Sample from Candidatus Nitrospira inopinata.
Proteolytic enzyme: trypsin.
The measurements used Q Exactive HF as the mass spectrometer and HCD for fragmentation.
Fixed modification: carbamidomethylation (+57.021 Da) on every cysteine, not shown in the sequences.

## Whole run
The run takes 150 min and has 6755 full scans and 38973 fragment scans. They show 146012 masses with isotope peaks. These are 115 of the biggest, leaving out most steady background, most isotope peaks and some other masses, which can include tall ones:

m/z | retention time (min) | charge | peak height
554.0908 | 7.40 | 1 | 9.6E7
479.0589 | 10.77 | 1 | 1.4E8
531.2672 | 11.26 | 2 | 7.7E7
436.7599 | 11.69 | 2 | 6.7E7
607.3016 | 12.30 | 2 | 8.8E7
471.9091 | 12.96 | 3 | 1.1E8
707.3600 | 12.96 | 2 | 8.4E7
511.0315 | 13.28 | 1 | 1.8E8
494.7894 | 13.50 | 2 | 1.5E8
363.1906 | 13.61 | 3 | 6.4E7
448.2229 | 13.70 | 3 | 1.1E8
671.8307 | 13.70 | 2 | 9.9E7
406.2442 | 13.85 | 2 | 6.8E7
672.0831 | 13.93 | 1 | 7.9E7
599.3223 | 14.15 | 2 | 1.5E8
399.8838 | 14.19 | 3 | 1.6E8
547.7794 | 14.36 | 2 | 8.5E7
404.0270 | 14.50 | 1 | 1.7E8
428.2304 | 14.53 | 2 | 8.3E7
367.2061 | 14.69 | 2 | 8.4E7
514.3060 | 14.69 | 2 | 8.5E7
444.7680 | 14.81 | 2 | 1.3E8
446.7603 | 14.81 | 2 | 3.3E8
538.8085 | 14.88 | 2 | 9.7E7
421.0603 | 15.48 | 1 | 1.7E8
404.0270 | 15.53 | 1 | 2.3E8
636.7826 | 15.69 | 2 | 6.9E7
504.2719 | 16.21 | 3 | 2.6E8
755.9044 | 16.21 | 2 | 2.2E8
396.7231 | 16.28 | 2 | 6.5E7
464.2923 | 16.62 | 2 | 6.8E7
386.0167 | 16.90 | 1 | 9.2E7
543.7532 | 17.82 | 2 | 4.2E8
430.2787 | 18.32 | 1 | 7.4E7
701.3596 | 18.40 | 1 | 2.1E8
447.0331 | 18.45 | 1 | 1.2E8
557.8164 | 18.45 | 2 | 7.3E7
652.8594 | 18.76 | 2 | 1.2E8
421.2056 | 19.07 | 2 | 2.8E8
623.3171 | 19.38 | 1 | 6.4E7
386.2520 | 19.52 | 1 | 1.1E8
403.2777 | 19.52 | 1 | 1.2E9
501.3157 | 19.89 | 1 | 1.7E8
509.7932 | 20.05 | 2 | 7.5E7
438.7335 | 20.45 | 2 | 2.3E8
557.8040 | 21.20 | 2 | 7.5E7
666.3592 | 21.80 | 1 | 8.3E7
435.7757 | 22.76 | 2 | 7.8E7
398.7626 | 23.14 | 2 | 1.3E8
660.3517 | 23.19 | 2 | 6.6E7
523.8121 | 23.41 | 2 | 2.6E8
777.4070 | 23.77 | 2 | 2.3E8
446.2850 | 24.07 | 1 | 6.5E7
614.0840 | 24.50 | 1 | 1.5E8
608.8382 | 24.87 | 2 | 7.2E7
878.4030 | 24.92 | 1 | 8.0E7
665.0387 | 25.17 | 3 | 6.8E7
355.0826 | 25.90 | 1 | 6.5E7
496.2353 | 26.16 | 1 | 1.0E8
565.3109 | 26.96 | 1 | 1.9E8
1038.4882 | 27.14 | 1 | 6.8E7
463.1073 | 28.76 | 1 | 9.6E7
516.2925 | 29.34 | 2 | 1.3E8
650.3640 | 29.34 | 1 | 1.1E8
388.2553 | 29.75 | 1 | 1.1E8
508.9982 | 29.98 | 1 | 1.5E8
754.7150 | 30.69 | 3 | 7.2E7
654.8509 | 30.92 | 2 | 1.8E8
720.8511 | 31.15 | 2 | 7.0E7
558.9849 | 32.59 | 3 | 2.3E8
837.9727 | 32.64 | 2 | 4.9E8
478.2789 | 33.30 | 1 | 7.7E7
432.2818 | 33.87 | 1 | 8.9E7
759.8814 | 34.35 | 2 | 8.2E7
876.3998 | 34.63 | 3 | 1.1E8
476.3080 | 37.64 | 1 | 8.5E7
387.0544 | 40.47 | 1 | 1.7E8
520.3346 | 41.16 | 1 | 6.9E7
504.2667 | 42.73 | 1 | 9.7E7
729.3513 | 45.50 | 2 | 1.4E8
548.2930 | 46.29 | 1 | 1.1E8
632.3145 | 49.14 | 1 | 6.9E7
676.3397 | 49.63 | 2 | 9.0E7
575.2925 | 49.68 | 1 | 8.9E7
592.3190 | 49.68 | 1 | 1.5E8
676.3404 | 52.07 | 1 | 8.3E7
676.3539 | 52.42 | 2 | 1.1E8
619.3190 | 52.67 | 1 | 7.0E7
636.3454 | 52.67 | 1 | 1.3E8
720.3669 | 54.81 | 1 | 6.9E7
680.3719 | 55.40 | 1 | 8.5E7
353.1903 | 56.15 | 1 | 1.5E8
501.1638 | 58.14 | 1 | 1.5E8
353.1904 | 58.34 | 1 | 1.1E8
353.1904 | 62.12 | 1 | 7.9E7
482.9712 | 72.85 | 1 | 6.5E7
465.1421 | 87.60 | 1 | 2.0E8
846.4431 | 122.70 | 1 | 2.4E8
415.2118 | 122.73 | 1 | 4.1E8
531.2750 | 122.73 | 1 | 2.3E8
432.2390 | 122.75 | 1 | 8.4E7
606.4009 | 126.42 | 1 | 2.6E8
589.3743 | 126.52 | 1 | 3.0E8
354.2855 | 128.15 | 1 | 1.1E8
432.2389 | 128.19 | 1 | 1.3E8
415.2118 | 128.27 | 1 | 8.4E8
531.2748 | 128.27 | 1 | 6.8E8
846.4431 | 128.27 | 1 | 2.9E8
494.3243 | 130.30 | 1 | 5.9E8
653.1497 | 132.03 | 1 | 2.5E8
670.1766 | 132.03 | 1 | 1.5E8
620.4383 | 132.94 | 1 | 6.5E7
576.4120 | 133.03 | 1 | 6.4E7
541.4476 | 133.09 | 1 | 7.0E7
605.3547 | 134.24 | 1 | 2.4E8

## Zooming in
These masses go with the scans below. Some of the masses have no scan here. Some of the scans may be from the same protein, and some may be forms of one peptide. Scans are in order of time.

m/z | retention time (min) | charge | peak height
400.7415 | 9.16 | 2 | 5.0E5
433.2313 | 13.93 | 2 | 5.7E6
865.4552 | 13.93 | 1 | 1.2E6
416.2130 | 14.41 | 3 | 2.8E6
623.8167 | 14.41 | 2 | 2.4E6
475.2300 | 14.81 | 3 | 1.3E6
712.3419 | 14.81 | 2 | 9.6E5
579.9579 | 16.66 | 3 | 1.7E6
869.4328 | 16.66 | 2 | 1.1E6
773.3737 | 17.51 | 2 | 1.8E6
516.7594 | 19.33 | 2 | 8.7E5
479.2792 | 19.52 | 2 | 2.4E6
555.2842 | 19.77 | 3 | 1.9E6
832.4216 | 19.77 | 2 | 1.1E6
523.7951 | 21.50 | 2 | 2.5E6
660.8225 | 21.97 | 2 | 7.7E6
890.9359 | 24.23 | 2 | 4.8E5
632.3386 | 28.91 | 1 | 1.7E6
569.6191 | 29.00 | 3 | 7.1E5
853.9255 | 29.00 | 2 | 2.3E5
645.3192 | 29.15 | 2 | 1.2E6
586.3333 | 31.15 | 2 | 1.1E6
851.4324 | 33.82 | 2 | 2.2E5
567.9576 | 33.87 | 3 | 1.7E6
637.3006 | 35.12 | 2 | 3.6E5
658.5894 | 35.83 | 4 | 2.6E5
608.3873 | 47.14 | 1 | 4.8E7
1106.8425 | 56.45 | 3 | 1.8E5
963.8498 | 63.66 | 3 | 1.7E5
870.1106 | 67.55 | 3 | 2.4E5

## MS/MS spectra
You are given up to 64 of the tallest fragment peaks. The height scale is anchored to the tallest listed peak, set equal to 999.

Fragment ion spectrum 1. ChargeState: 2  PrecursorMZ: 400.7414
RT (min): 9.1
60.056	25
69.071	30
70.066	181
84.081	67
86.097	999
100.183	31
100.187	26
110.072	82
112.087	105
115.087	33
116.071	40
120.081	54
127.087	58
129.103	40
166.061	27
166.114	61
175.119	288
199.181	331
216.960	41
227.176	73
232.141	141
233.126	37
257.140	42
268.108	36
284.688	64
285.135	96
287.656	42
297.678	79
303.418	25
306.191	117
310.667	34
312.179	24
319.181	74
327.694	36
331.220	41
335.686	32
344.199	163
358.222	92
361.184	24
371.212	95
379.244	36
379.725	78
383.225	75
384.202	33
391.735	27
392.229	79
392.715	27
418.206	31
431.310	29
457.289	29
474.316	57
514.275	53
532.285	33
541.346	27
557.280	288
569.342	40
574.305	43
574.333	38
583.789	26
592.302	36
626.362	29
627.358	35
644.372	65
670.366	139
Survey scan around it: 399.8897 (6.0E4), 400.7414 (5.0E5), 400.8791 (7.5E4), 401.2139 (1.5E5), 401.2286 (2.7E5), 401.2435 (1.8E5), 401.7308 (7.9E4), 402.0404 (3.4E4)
Possible identities:
- IIGREGR (0.95)
Fragment matches: 86.097 L/I immonium; 112.087 R-NH3 immonium; 175.119 y1+; 199.181 a2+; 227.176 b2+; 232.141 y2+; 287.656 y5++; 335.686 y6-NH3++; 344.199 y6++; 361.184 y3+; 391.735 precursor-H2O++; 392.229 precursor-NH3++; 541.346 a5+; 557.280 y5-NH3+; 569.342 b5+; 574.305 y5+; 626.362 b6+; 670.366 y6-NH3+

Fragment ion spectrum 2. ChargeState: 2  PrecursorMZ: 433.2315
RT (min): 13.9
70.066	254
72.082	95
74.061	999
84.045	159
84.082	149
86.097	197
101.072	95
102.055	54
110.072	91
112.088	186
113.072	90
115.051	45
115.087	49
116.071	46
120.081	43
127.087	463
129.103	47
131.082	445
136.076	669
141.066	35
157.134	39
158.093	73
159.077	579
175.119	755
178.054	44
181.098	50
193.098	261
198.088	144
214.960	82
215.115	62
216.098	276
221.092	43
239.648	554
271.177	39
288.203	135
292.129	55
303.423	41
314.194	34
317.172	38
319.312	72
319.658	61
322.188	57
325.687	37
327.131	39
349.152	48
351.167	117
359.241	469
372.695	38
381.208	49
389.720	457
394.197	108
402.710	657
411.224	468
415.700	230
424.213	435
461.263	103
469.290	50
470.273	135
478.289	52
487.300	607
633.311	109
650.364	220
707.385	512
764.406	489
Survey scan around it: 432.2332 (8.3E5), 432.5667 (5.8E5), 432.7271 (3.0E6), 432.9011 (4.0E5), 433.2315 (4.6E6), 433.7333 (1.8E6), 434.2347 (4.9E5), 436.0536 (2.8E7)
Possible identities:
- TGGYQALR (0.99)
Fragment matches: 74.061 a1+; 84.045 Q-NH3 immonium; 86.097 L/I immonium; 101.072 Q immonium; 112.088 R-NH3 immonium; 115.051 int. GG; 131.082 a2+; 136.076 Y immonium; 141.066 b2-H2O+; 158.093 y1-NH3+; 159.077 b2+; 175.119 y1+; 193.098 int. GY-CO; 198.088 b3-H2O+; 216.098 b3+; 221.092 int. GY; 271.177 y2-NH3+; 288.203 y2+; 292.129 int. YQ; 317.172 y5-NH3++; 325.687 y5++; 349.152 int. GYQ; 359.241 y3+; 469.290 y4-H2O+; 470.273 y4-NH3+; 487.300 y4+; 650.364 y5+; 707.385 y6+; 764.406 y7+

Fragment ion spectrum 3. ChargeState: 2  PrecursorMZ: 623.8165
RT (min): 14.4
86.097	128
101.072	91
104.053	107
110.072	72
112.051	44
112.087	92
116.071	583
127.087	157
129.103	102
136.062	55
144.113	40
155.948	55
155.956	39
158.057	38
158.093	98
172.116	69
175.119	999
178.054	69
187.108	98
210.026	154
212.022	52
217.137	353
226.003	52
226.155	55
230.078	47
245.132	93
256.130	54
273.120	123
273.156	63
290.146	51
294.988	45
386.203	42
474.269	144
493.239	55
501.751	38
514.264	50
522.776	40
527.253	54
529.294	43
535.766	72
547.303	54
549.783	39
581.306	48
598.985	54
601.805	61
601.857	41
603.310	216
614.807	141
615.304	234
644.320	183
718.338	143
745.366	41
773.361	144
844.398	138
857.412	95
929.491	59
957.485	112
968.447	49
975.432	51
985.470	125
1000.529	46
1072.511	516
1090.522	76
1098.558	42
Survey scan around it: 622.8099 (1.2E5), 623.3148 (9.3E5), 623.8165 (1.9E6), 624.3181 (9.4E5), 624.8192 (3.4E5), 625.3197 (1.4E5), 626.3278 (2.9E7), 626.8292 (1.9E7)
Possible identities:
- MLQRDEALDR (0.99)
Fragment matches: 86.097 L/I immonium; 101.072 Q immonium; 104.053 M immonium; 112.087 R-NH3 immonium; 158.093 y1-NH3+; 175.119 y1+; 217.137 a2+; 245.132 b2+; 273.120 y2-NH3+; 290.146 y2+; 386.203 y3-NH3+; 474.269 y4+; 493.239 y8-NH3++; 501.751 y8++; 529.294 b4+; 549.783 y9-NH3++; 603.310 y5+; 614.807 precursor-H2O++; 615.304 precursor-NH3++; 644.320 b5+; 718.338 y6+; 745.366 a6+; 773.361 b6+; 844.398 b7+; 857.412 y7-NH3+; 929.491 a8+; 957.485 b8+; 985.470 y8-NH3+; 1072.511 b9+; 1098.558 y9-NH3+

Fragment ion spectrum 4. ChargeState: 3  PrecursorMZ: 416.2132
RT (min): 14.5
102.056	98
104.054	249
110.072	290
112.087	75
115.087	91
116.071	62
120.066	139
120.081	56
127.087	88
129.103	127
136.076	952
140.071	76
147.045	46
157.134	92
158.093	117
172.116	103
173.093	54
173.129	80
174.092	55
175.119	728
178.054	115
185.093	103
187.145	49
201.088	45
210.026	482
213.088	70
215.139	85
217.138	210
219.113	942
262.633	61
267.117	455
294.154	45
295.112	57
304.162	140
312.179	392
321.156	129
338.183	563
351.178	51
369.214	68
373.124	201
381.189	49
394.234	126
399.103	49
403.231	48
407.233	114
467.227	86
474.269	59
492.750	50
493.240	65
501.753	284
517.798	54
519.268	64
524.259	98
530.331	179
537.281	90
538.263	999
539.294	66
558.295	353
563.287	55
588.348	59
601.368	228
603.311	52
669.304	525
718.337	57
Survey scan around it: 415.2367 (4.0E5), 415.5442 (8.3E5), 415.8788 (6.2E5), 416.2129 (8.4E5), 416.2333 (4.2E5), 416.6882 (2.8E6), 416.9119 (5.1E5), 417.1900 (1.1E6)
The same neutral mass as scan 3, at another charge and at about the same time. The peaks in common include that scan's y1+, y4+, y5+, y6+ and y8++.
Possible identities:
- MLQRDEALDR (0.99)
Fragment matches: 102.056 E immonium; 104.054 M immonium; 112.087 R-NH3 immonium; 158.093 y1-NH3+; 175.119 y1+; 217.138 a2+; 403.231 y3+; 474.269 y4+; 492.750 y8-H2O++; 493.240 y8-NH3++; 501.753 y8++; 558.295 y9++; 603.311 y5+; 718.337 y6+

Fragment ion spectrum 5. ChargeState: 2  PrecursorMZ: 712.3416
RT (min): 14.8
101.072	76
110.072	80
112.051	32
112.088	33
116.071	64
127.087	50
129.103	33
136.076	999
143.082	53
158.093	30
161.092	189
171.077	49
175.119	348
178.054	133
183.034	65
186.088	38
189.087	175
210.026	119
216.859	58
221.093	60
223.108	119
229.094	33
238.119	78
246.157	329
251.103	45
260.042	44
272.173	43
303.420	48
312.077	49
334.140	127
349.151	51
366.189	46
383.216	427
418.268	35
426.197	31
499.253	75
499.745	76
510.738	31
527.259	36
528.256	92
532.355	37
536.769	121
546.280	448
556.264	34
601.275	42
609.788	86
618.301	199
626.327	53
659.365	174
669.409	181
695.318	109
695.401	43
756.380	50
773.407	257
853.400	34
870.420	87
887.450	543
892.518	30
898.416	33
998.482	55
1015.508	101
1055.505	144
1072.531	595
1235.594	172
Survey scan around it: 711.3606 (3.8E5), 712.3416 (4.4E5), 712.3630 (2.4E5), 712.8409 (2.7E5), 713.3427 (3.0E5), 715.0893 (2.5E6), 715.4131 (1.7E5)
Possible identities:
- TSYGQNNLYHAR (0.99)
Fragment matches: 101.072 Q immonium; 110.072 H immonium; 112.088 R-NH3 immonium; 136.076 Y immonium; 158.093 y1-NH3+; 161.092 a2+; 171.077 b2-H2O+; 175.119 y1+; 186.088 int. GQ; 189.087 b2+; 221.093 int. YG; 223.108 int. SY-CO; 229.094 int. NN; 246.157 y2+; 251.103 int. SY; 334.140 b3-H2O+; 349.151 int. YGQ; 366.189 y3-NH3+; 383.216 y3+; 499.745 y8-NH3++; 528.256 y9-NH3++; 536.769 y9++; 546.280 y4+; 609.788 y10-NH3++; 618.301 y10++; 659.365 y5+; 756.380 y6-NH3+; 773.407 y6+; 870.420 y7-NH3+; 887.450 y7+; 998.482 y8-NH3+; 1015.508 y8+; 1055.505 y9-NH3+; 1072.531 y9+; 1235.594 y10+

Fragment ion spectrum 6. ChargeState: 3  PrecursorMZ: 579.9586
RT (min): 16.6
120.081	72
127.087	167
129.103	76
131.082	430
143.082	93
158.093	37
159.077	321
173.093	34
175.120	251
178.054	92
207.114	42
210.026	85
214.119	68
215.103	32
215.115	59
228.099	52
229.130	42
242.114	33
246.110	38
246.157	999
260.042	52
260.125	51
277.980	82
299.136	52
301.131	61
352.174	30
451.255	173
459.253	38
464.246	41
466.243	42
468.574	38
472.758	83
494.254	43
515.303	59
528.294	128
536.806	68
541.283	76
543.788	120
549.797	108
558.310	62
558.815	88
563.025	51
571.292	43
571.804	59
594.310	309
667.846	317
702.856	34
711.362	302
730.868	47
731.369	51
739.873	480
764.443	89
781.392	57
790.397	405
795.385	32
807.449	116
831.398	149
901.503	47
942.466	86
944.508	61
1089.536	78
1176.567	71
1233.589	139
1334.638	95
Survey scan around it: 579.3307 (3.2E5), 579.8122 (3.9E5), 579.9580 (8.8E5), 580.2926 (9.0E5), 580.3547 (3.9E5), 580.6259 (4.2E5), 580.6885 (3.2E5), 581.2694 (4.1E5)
Possible identities:
- SATGSFTVRPQASSDAR (0.99)
Fragment matches: 120.081 F immonium; 131.082 a2+; 158.093 y1-NH3+; 159.077 b2+; 173.093 int. AT; 175.120 y1+; 228.099 int. TGS-H2O; 229.130 y2-NH3+; 242.114 b3-H2O+; 246.110 int. TGS; 246.157 y2+; 260.125 b3+; 299.136 b4-H2O+; 494.254 y9++; 543.788 y10++; 594.310 y11++; 667.846 y12++; 711.362 y13++; 730.868 y14-H2O++; 731.369 y14-H2O++ isotope; 739.873 y14++; 781.392 y15-H2O++; 790.397 y15++; 831.398 y8+

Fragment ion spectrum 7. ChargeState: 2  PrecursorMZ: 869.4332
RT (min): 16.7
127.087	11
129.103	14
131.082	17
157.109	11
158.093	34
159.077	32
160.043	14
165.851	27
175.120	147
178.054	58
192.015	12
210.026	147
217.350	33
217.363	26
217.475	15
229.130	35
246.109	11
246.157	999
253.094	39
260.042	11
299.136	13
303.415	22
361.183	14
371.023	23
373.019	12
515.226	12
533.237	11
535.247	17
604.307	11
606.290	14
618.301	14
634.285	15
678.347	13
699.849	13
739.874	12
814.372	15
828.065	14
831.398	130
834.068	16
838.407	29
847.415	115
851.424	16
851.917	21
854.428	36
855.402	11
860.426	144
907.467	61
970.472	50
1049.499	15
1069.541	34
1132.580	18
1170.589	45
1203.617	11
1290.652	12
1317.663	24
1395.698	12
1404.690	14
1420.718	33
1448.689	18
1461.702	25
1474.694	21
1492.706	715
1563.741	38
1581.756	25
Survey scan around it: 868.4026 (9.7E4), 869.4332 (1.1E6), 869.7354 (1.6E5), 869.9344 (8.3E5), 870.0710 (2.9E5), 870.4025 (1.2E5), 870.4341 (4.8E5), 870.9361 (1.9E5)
The same neutral mass as scan 6, in a different charge state and at about the same time. The peaks in common include that scan's b2+, y1+, y2+, y8+ and y14++.
Possible identities:
- SATGSFTVRPQASSDAR (0.99)
Fragment matches: 131.082 a2+; 157.109 y1-H2O+; 158.093 y1-NH3+; 159.077 b2+; 175.120 y1+; 229.130 y2-NH3+; 246.109 int. TGS; 246.157 y2+; 299.136 b4-H2O+; 361.183 y3+; 533.237 b6-H2O+; 535.247 y5+; 606.290 y6+; 634.285 b7-H2O+; 739.874 y14++; 814.372 y8-NH3+; 831.398 y8+; 860.426 precursor-H2O++; 907.467 b9+; 970.472 y9-NH3+; 1069.541 y10-NH3+; 1132.580 b11+; 1170.589 y11-NH3+; 1203.617 b12+; 1290.652 b13+; 1317.663 y12-NH3+; 1404.690 y13-NH3+; 1461.702 y14-NH3+; 1474.694 b15-H2O+; 1492.706 b15+; 1563.741 b16+

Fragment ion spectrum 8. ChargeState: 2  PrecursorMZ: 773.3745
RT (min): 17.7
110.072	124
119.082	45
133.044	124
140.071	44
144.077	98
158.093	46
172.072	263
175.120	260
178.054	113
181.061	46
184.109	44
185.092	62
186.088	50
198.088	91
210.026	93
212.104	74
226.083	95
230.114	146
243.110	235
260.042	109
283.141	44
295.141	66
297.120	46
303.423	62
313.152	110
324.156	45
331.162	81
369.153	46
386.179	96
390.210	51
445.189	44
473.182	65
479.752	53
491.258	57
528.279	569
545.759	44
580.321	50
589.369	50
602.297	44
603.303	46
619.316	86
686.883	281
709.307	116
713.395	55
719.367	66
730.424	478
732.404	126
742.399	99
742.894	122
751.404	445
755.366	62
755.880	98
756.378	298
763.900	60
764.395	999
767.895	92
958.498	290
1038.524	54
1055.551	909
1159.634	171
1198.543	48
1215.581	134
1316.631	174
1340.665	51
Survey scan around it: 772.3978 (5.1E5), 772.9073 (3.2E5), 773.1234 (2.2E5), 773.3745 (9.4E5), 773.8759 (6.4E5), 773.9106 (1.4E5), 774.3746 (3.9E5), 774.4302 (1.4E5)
Possible identities:
- QTTCPPEIQTGGRT (0.99)
Fragment matches: 133.044 C(cam) immonium; 212.104 b2-H2O+; 230.114 b2+; 313.152 b3-H2O+; 324.156 int. PPE; 331.162 b3+; 390.210 y4+; 473.182 b4-H2O+; 479.752 y9++; 491.258 y5+; 528.279 y10++; 619.316 y6+; 732.404 y7+; 958.498 y9+; 1038.524 y10-NH3+; 1055.551 y10+; 1215.581 y11+; 1316.631 y12+

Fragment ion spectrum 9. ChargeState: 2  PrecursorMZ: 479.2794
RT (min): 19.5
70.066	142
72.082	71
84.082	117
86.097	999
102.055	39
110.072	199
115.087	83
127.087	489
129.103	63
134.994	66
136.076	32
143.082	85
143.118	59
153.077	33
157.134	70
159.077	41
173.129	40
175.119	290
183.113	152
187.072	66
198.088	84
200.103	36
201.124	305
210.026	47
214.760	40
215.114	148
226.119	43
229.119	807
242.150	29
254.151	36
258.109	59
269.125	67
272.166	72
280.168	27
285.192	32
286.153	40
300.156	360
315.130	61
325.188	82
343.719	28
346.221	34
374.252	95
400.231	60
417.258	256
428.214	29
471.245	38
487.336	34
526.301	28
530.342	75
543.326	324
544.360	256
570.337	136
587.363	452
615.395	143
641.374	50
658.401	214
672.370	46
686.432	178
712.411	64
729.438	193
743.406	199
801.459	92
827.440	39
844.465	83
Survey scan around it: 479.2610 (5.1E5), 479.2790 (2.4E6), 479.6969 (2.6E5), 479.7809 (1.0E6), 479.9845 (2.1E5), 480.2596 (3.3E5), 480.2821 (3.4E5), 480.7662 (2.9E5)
Possible identities:
- LDAAGIAK[Carbamyl]R (0.90)
Fragment matches: 86.097 L/I immonium; 115.087 int. AA-CO; 143.082 int. AA; 159.077 int. DA-CO; 175.119 y1+; 187.072 int. DA; 200.103 int. AAG; 201.124 a2+; 229.119 b2+; 242.150 int. AGI; 258.109 int. DAA; 300.156 b3+; 315.130 int. DAAG; 346.221 y2+; 400.231 y3-NH3+; 417.258 y3+; 428.214 b5+; 530.342 y4+; 570.337 y5-NH3+; 587.363 y5+; 641.374 y6-NH3+; 658.401 y6+; 712.411 y7-NH3+; 729.438 y7+; 827.440 y8-NH3+; 844.465 y8+

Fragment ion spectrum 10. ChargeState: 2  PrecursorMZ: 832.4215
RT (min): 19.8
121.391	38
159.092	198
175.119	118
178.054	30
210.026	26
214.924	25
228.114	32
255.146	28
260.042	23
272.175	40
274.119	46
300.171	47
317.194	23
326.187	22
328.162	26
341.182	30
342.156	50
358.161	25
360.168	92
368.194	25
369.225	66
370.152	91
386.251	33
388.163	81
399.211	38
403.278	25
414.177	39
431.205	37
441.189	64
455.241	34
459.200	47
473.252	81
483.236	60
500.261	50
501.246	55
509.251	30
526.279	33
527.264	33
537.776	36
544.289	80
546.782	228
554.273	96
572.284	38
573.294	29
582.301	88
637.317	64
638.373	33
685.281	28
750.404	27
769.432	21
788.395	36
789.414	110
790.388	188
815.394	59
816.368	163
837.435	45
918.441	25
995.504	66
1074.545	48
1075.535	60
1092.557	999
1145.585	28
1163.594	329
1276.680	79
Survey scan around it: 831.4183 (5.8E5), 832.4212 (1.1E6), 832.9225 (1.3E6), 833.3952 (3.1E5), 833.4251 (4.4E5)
Possible identities:
- GGSWLAPGTSLHTSHR (0.99)
Fragment matches: 159.092 W immonium; 175.119 y1+; 272.175 int. WL-CO; 274.119 int. SW; 300.171 int. WL; 360.168 a4+; 370.152 b4-H2O+; 388.163 b4+; 399.211 y3+; 473.252 a5+; 483.236 b5-H2O+; 500.261 y4+; 501.246 b5+; 537.776 y10-H2O++; 544.289 a6+; 546.782 y10++; 554.273 b6-H2O+; 572.284 b6+; 573.294 y11-H2O++; 582.301 y11++; 637.317 y5+; 750.404 y6+; 837.435 y7+; 995.504 y9+; 1074.545 y10-H2O+; 1075.535 y10-NH3+; 1092.557 y10+; 1145.585 y11-H2O+; 1163.594 y11+; 1276.680 y12+

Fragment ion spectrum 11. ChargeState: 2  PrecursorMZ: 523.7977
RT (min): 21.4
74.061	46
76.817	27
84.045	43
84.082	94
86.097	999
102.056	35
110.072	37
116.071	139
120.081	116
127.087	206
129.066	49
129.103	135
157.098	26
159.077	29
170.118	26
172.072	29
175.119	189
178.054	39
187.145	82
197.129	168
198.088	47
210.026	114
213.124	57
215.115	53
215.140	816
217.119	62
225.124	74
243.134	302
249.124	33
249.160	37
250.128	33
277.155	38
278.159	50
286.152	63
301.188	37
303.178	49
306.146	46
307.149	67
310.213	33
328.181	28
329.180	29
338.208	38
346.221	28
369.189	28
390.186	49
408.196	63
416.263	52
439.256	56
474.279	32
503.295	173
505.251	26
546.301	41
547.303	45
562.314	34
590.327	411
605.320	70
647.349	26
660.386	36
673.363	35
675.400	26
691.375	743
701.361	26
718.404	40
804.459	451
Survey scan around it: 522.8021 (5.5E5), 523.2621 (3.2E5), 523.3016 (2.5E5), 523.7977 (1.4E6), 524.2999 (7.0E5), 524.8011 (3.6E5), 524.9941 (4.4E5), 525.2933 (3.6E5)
Possible identities:
- EIITSSIQR (0.99)
Fragment matches: 74.061 T immonium; 84.045 E-H2O immonium; 86.097 L/I immonium; 102.056 a1+; 175.119 y1+; 215.140 a2+; 225.124 b2-H2O+; 243.134 b2+; 286.152 y2-NH3+; 303.178 y2+; 329.180 int. SIQ; 338.208 b3-H2O+; 416.263 y3+; 439.256 b4-H2O+; 503.295 y4+; 590.327 y5+; 673.363 y6-H2O+; 691.375 y6+; 804.459 y7+

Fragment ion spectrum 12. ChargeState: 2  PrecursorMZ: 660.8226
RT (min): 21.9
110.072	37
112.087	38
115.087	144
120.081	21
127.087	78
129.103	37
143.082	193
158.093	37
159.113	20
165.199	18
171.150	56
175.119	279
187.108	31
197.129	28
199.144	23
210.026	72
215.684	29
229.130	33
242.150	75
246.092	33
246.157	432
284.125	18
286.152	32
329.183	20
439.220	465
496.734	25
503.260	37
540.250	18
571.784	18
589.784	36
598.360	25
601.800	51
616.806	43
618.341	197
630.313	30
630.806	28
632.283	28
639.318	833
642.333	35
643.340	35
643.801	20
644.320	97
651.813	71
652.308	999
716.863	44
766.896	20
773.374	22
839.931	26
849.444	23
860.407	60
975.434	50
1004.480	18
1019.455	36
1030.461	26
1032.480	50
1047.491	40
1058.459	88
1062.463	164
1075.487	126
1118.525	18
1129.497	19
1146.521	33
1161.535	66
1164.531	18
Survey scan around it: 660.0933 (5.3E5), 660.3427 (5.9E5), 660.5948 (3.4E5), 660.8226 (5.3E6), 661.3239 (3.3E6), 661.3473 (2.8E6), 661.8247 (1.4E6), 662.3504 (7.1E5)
Possible identities:
- [Carbamyl]-VVSDSMRQEAR (0.90)
Fragment matches: 112.087 R-NH3 immonium; 115.087 a1+; 143.082 b1+; 158.093 y1-NH3+; 159.113 int. VS-CO; 175.119 y1+; 187.108 int. VS; 229.130 y2-NH3+; 242.150 b2+; 246.157 y2+; 329.183 b3+; 439.220 y7++; 496.734 y8++; 503.260 y4+; 540.250 y9++; 589.784 y10++; 642.333 y5-NH3+; 651.813 precursor-H2O++; 652.308 precursor-NH3++; 773.374 y6-NH3+; 860.407 y7-NH3+; 975.434 y8-NH3+; 1047.491 a9+; 1058.459 b9-NH3+; 1062.463 y9-NH3+; 1075.487 b9+; 1118.525 a10+; 1129.497 b10-NH3+; 1146.521 b10+; 1161.535 y10-NH3+

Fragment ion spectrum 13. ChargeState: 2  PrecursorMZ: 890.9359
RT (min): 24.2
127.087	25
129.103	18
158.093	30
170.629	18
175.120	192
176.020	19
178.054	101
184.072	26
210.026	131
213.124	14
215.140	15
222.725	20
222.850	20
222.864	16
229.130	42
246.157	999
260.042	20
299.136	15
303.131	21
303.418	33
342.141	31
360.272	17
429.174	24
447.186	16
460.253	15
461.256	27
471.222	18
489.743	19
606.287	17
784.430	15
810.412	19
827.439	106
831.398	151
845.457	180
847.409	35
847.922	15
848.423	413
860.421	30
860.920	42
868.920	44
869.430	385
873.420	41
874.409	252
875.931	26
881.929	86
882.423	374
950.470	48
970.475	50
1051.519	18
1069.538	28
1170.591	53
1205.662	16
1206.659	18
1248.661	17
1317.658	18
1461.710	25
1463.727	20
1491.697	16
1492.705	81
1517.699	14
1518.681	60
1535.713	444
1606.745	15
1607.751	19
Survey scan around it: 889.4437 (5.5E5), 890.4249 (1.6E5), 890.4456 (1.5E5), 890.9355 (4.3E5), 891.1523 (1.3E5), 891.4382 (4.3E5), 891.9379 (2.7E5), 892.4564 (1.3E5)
Possible identities:
- [Carbamyl]-SATGSFTVRPQASSDAR (0.40)
Fragment matches: 158.093 y1-NH3+; 175.120 y1+; 184.072 b2-H2O+; 229.130 y2-NH3+; 246.157 y2+; 303.131 b3+; 342.141 b4-H2O+; 429.174 b5-H2O+; 447.186 b5+; 471.222 int. PQASS; 606.287 y6+; 831.398 y8+; 881.929 precursor-H2O++; 882.423 precursor-NH3++; 950.470 b9+; 970.475 y9-NH3+; 1069.538 y10-NH3+; 1170.591 y11-NH3+; 1317.658 y12-NH3+; 1461.710 y14-NH3+; 1517.699 b15-H2O+; 1518.681 b15-NH3+; 1535.713 b15+; 1606.745 b16+; 1607.751 b16+ isotope

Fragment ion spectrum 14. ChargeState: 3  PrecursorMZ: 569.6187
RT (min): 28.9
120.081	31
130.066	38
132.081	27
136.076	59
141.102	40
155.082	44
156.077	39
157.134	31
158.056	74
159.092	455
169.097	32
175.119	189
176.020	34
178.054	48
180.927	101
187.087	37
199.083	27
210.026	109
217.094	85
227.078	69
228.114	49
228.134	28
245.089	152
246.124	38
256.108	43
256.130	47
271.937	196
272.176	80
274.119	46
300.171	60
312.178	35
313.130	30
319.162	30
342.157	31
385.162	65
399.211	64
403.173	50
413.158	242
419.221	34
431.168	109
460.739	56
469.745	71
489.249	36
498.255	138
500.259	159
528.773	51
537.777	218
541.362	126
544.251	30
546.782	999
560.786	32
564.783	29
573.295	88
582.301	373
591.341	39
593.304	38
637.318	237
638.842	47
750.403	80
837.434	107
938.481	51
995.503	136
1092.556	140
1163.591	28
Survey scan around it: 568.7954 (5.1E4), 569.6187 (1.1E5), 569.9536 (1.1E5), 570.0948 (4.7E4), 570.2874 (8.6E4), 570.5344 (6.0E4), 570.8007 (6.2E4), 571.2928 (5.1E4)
Compared with scan 10, the neutral mass is about 43.01 Da heavier. Shared peaks include that scan's y5+, y6+, y7+, y9+, y10+, y10++, y11+ and y11++. Shifted by that mass: scan 10's b4+ to 431.168, b5+ to 544.251.
Possible identities:
- [Carbamyl]-GGSWLAPGTSLHTSHR (0.85)
Fragment matches: 141.102 int. AP-CO; 155.082 int. PG; 158.056 b2+; 159.092 W immonium; 169.097 int. AP; 175.119 y1+; 217.094 a3+; 227.078 b3-H2O+; 245.089 b3+; 246.124 int. SW-CO; 256.108 int. SW-H2O; 256.130 int. PGT; 272.176 int. WL-CO; 274.119 int. SW; 300.171 int. WL; 312.178 y2+; 319.162 y5++; 399.211 y3+; 403.173 a4+; 413.158 b4-H2O+; 419.221 y7++; 431.168 b4+; 460.739 y8-H2O++; 469.745 y8++; 489.249 y9-H2O++; 498.255 y9++; 500.259 y4+; 537.777 y10-H2O++; 544.251 b5+; 546.782 y10++; 573.295 y11-H2O++; 582.301 y11++; 593.304 int. PGTSLH; 637.318 y5+; 638.842 y12++; 750.403 y6+; 837.434 y7+; 938.481 y8+; 995.503 y9+; 1092.556 y10+; 1163.591 y11+

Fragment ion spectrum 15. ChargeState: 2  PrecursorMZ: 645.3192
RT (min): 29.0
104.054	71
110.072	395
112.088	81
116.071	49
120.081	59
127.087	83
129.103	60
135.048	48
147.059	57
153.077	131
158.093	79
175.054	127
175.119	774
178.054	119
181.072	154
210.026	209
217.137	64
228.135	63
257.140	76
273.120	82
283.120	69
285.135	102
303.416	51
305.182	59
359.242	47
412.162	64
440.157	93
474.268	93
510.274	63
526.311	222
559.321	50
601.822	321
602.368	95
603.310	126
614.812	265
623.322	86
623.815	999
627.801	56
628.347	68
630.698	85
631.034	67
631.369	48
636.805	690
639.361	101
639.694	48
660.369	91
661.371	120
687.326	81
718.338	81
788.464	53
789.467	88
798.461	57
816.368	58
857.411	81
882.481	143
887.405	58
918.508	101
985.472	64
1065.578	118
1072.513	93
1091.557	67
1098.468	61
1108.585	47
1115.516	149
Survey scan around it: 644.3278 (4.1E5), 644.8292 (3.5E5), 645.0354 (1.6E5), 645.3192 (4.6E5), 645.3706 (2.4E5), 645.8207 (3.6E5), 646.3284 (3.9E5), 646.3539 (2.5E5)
Relative to scan 3, the neutral mass is about 43.01 Da heavier. Recurring here: scan 3's y1+, y4+, y5+ and y6+. Moved by the same mass: scan 3's b5+ to 687.326, b6+ to 816.368, b7+ to 887.405, b9+ to 1115.516.
Possible identities:
- [Carbamyl]-MLQRDEALDR (0.85)
Fragment matches: 104.054 M immonium; 112.088 R-NH3 immonium; 147.059 a1+; 158.093 y1-NH3+; 175.054 b1+; 175.119 y1+; 273.120 y2-NH3+; 474.268 y4+; 603.310 y5+; 636.805 precursor-NH3++; 687.326 b5+; 718.338 y6+; 816.368 b6+; 857.411 y7-NH3+; 887.405 b7+; 985.472 y8-NH3+; 1115.516 b9+

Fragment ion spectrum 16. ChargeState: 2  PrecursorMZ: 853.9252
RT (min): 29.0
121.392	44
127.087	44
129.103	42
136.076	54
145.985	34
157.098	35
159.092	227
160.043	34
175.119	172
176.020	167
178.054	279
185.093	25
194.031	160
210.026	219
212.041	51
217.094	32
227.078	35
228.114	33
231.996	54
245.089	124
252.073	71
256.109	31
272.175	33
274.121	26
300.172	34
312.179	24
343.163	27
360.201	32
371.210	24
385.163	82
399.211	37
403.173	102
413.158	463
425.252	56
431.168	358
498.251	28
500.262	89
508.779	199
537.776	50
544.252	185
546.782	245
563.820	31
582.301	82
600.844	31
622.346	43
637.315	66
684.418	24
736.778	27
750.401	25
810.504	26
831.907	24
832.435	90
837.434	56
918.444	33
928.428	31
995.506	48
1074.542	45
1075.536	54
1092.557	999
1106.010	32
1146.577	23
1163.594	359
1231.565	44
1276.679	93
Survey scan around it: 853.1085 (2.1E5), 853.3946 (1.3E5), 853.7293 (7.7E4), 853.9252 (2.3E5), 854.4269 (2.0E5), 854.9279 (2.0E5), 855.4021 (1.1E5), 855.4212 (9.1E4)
The same neutral mass as scan 14, in a different charge state and at about the same time. Recurring here: scan 14's y6+, y7+, y9+, y9++, y10+, y10++, y11+ and y11++.
Possible identities:
- [Carbamyl]-GGSWLAPGTSLHTSHR (0.90)
Fragment matches: 159.092 W immonium; 175.119 y1+; 217.094 a3+; 227.078 b3-H2O+; 245.089 b3+; 256.109 int. SW-H2O; 272.175 int. WL-CO; 274.121 int. SW; 300.172 int. WL; 312.179 y2+; 343.163 int. PGTS; 371.210 int. WLA; 399.211 y3+; 403.173 a4+; 413.158 b4-H2O+; 431.168 b4+; 498.251 y9++; 500.262 y4+; 537.776 y10-H2O++; 544.252 b5+; 546.782 y10++; 582.301 y11++; 637.315 y5+; 750.401 y6+; 837.434 y7+; 995.506 y9+; 1074.542 y10-H2O+; 1075.536 y10-NH3+; 1092.557 y10+; 1146.577 y11-NH3+; 1163.594 y11+; 1276.679 y12+

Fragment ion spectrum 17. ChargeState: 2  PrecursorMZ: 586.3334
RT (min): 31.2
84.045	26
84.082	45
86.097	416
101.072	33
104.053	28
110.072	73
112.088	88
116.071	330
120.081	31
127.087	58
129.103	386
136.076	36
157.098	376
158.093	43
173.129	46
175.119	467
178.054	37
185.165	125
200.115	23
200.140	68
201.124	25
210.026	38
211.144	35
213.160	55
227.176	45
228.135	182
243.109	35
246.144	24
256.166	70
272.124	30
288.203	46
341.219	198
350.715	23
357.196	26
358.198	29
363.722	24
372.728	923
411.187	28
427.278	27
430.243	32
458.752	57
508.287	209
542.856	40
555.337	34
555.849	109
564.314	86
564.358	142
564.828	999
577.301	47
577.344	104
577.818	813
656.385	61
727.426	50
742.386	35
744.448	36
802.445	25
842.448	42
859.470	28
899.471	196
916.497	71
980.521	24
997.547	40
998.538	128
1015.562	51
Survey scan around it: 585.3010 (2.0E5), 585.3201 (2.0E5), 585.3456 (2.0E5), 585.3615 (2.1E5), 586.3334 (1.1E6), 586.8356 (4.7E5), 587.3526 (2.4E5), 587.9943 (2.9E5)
Possible identities:
- [Carbamyl]-IVGDATQLRR (0.90)
Fragment matches: 84.045 Q-NH3 immonium; 86.097 L/I immonium; 101.072 Q immonium; 112.088 R-NH3 immonium; 129.103 a1+; 157.098 b1+; 158.093 y1-NH3+; 175.119 y1+; 256.166 b2+; 272.124 int. VGD; 363.722 y6-H2O++; 372.728 y6++; 427.278 y3-NH3+; 430.243 y7++; 458.752 y8++; 508.287 y9++; 555.337 y4-NH3+; 577.818 precursor-NH3++; 656.385 y5-NH3+; 727.426 y6-NH3+; 744.448 y6+; 842.448 y7-NH3+; 859.470 y7+; 899.471 y8-NH3+; 916.497 y8+; 980.521 b9-NH3+; 997.547 b9+; 998.538 y9-NH3+; 1015.562 y9+

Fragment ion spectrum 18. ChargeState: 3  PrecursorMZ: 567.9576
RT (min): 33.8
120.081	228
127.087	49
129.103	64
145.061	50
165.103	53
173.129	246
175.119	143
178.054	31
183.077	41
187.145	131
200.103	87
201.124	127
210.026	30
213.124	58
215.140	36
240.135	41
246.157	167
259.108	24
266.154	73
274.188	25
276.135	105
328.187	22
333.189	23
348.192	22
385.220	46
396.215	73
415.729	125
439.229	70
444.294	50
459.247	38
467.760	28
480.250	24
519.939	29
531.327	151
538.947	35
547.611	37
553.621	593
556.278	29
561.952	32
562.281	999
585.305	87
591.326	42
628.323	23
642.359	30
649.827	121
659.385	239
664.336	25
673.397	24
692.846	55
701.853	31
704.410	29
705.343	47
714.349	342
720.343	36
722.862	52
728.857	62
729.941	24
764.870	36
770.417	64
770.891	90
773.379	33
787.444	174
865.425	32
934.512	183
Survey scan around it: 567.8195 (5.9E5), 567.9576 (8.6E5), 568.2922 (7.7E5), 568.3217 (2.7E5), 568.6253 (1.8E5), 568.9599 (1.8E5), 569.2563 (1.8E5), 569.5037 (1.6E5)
Possible identities:
- [Carbamyl]-TIEEAREVAEREAR (0.90)
Fragment matches: 145.061 b1+; 175.119 y1+; 240.135 b2-H2O+; 246.157 y2+; 266.154 y4++; 385.220 int. REV; 415.729 y7++; 439.229 y11+++; 480.250 y8++; 519.939 y13+++; 561.952 precursor-H2O+++; 562.281 precursor-NH3+++; 585.305 y10-NH3++; 649.827 y11-NH3++; 664.336 b11++; 714.349 y6-NH3+; 720.343 b12-NH3++; 722.862 y12++; 728.857 b12++; 770.891 y13-NH3++

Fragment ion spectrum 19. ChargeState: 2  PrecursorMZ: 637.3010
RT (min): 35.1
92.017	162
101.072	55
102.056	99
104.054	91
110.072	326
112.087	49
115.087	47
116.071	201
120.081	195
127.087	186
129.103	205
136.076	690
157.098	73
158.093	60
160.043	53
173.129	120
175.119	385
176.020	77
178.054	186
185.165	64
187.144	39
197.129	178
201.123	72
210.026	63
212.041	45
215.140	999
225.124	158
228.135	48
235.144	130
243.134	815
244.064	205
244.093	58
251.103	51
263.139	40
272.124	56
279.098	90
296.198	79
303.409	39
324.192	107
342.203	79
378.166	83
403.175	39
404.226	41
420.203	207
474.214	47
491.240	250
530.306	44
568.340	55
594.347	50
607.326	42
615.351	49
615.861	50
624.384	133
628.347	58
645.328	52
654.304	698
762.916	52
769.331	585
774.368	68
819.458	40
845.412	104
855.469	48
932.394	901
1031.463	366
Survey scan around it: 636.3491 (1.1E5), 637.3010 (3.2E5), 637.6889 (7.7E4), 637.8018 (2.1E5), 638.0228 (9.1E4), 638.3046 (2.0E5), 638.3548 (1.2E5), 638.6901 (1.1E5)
Possible identities:
- ELVYDYAGGMR (0.99)
Fragment matches: 102.056 a1+; 104.054 M immonium; 112.087 R-NH3 immonium; 136.076 Y immonium; 158.093 y1-NH3+; 175.119 y1+; 215.140 a2+; 225.124 b2-H2O+; 235.144 int. VY-CO; 243.134 b2+; 251.103 int. YD-CO; 263.139 int. VY; 279.098 int. YD; 324.192 b3-H2O+; 342.203 b3+; 378.166 int. VYD; 403.175 y4-NH3+; 420.203 y4+; 474.214 y5-NH3+; 491.240 y5+; 654.304 y6+; 769.331 y7+; 932.394 y8+; 1031.463 y9+

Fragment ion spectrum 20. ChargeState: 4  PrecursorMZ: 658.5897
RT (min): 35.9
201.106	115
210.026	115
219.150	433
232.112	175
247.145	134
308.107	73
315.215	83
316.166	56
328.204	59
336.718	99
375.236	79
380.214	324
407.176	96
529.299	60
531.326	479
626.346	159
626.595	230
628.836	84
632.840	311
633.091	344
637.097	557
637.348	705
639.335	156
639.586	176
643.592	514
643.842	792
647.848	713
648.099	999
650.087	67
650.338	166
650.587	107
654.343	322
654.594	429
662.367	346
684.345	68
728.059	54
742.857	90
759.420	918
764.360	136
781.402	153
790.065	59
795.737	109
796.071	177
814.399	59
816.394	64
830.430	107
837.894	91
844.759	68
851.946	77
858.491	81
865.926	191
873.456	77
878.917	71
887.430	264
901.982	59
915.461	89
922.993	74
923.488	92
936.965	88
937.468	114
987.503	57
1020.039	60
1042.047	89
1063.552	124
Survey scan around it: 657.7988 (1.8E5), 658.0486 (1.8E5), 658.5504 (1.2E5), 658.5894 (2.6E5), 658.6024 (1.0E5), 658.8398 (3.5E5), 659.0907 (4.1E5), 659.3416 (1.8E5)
Possible identities:
- VFCVSGHVK[Carbamyl]RPGNYEVPMGVTVR (0.80)
Fragment matches: 219.150 a2+; 247.145 b2+; 375.236 y3+; 380.214 y7++; 407.176 b3+; 531.326 y5+; 662.367 y6+; 759.420 y7+; 795.737 y21+++; 796.071 y21+++ isotope; 814.399 b14-NH3++; 844.759 y22+++; 858.491 y8+; 873.456 y15++; 878.917 b15-NH3++; 887.430 b15++; 922.993 y16++; 923.488 y16++ isotope; 936.965 b16++; 937.468 b16++ isotope; 1020.039 y18++; 1063.552 y19++

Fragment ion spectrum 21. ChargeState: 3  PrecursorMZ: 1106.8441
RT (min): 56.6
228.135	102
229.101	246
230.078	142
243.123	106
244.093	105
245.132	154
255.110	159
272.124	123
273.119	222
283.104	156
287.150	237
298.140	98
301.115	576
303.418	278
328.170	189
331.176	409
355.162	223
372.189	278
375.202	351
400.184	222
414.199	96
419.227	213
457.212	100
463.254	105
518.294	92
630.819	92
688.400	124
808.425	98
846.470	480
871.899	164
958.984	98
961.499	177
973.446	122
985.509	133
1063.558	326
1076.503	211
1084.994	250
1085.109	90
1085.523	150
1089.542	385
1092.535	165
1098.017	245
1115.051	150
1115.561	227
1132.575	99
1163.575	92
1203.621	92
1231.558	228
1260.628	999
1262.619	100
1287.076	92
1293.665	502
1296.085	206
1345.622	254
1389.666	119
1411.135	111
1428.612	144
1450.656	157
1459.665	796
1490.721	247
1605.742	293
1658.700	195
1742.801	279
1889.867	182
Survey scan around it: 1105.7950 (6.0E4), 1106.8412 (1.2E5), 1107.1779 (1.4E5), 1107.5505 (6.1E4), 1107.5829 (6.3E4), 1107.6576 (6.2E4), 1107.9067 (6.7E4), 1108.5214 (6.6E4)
Possible identities:
- VGDGAPMVESENELFHDTEPAMDSAGLTLER via the M+1 peak (0.99)
Fragment matches: 229.101 int. PM; 230.078 int. GDG; 244.093 int. EN; 272.124 b3+; 298.140 int. EPA; 301.115 int. GDGA; 328.170 int. PMV; 372.189 a5+; 400.184 b5+; 457.212 int. PMVE; 518.294 y4+; 630.819 y12++; 688.400 y6+; 846.470 y8+; 871.899 y16++; 961.499 y9+; 1092.535 y10+; 1163.575 y11+; 1231.558 y22++; 1260.628 y12+; 1287.076 y23-H2O++; 1296.085 y23++; 1345.622 y24++; 1389.666 y13+; 1411.135 y25++; 1450.656 y26-H2O++; 1459.665 y26++; 1490.721 y14+; 1605.742 y15+; 1742.801 y16+; 1889.867 y17+

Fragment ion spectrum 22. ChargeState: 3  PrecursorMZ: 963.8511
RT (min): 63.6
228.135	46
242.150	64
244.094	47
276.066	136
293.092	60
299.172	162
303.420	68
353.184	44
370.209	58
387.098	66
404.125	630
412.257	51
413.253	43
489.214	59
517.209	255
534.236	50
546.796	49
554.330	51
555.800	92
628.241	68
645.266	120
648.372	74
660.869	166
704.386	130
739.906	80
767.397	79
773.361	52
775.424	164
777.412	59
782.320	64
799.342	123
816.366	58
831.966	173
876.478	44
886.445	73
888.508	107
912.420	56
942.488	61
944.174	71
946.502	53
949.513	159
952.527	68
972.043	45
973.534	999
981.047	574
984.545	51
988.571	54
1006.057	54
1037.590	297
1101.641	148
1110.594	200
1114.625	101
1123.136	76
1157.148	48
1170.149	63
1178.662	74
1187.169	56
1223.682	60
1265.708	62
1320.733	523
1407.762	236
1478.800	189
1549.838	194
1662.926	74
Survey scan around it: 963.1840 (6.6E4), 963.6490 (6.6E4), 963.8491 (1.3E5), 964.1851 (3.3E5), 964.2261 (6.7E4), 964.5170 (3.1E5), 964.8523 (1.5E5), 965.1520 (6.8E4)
Possible identities: no reliable match

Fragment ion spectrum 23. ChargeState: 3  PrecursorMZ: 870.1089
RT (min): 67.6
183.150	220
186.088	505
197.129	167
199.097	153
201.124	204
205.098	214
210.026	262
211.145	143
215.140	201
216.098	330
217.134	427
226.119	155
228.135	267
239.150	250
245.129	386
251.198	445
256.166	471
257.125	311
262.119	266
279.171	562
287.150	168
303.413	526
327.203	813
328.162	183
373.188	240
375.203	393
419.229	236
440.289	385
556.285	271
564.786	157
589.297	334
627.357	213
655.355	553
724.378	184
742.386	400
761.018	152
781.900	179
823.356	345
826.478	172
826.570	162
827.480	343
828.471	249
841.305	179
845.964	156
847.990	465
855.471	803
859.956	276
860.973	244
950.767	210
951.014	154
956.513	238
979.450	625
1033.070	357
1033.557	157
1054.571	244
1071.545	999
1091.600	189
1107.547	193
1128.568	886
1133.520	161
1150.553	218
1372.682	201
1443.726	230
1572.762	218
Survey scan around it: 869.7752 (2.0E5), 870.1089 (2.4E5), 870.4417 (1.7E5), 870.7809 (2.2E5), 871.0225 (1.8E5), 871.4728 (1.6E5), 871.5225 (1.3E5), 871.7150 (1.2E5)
Possible identities: no peptide assigned

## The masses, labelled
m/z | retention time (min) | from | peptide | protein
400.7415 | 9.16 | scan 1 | IIGREGR | rny
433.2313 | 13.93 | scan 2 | TGGYQALR | nuoF
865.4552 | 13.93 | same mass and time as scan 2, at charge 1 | TGGYQALR | nuoF
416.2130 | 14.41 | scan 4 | MLQRDEALDR | rny
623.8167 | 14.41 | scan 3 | MLQRDEALDR | rny
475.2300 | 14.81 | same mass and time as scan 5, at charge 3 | TSYGQNNLYHAR | rny
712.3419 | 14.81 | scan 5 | TSYGQNNLYHAR | rny
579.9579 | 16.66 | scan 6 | SATGSFTVRPQASSDAR | 2-dehydropantoate 2-reductase (A0A0S4KV73)
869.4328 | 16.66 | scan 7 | SATGSFTVRPQASSDAR | 2-dehydropantoate 2-reductase (A0A0S4KV73)
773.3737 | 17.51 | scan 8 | QTTCPPEIQTGGRT | 2-dehydropantoate 2-reductase (A0A0S4KV73)
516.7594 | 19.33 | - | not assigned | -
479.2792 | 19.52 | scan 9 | LDAAGIAK[Carbamyl]R | rny
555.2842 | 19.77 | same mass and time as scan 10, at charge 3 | GGSWLAPGTSLHTSHR | Sulfatase-modifying factor enzyme-like domain-containing protein (A0A0S4KNT7)
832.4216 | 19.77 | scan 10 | GGSWLAPGTSLHTSHR | Sulfatase-modifying factor enzyme-like domain-containing protein (A0A0S4KNT7)
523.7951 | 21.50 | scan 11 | EIITSSIQR | rny
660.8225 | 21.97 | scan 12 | [Carbamyl]-VVSDSMRQEAR | Sulfatase-modifying factor enzyme-like domain-containing protein (A0A0S4KNT7)
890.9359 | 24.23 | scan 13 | [Carbamyl]-SATGSFTVRPQASSDAR (only a guess) | 2-dehydropantoate 2-reductase (A0A0S4KV73), if the peptide is right
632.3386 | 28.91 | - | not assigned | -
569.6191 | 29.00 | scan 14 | [Carbamyl]-GGSWLAPGTSLHTSHR | Sulfatase-modifying factor enzyme-like domain-containing protein (A0A0S4KNT7)
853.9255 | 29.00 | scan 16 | [Carbamyl]-GGSWLAPGTSLHTSHR | Sulfatase-modifying factor enzyme-like domain-containing protein (A0A0S4KNT7)
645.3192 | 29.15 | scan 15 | [Carbamyl]-MLQRDEALDR | rny
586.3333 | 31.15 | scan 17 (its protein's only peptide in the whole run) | [Carbamyl]-IVGDATQLRR | Cyclophilin TM1367-like domain-containing protein (A0A0S4KZI2) (rests on one peptide)
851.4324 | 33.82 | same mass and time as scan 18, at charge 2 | [Carbamyl]-TIEEAREVAEREAR | rny
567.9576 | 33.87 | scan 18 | [Carbamyl]-TIEEAREVAEREAR | rny
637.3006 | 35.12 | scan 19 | ELVYDYAGGMR | nuoF
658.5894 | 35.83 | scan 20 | VFCVSGHVK[Carbamyl]RPGNYEVPMGVTVR (uncertain) | nuoF, if the peptide is right
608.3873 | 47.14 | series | likely an ethoxylated polymer, one of a series with steps of C2H4O | -
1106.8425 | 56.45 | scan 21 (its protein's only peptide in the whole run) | VGDGAPMVESENELFHDTEPAMDSAGLTLER via the M+1 peak | Uncharacterized protein (A0A0S4KZV5) (rests on one peptide)
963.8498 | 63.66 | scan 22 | not assigned | -
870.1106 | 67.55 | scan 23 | not assigned | -

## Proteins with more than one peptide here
- Scans 1, 3, 4, 5, 9, 11, 15 and 18: 6 peptides of Ribonuclease Y (rny, A0A0S4KVB0, Candidatus Nitrospira). These scans cover residues 96-105, 174-205, 230-236 and 335-346 of its 525 residues.
- Scans 2 and 19: 2 peptides of NADH-quinone oxidoreductase subunit F (nuoF, A0A0S4KT88, Candidatus Nitrospira). These scans cover residues 27-34 and 267-277 of its 435 residues. Scan 20 may belong here too.
- Scans 6, 7 and 8: 2 peptides of 2-dehydropantoate 2-reductase (NITINOP_2723, A0A0S4KV73, Candidatus Nitrospira). These scans cover residues 48-64 and 441-454 of its 454 residues. Scan 13 may belong here too.
- Scans 10, 12, 14 and 16: 2 peptides of Sulfatase-modifying factor enzyme-like domain-containing protein (NITINOP_1133, A0A0S4KNT7, Candidatus Nitrospira). These scans cover residues 218-233 and 257-267 of its 317 residues.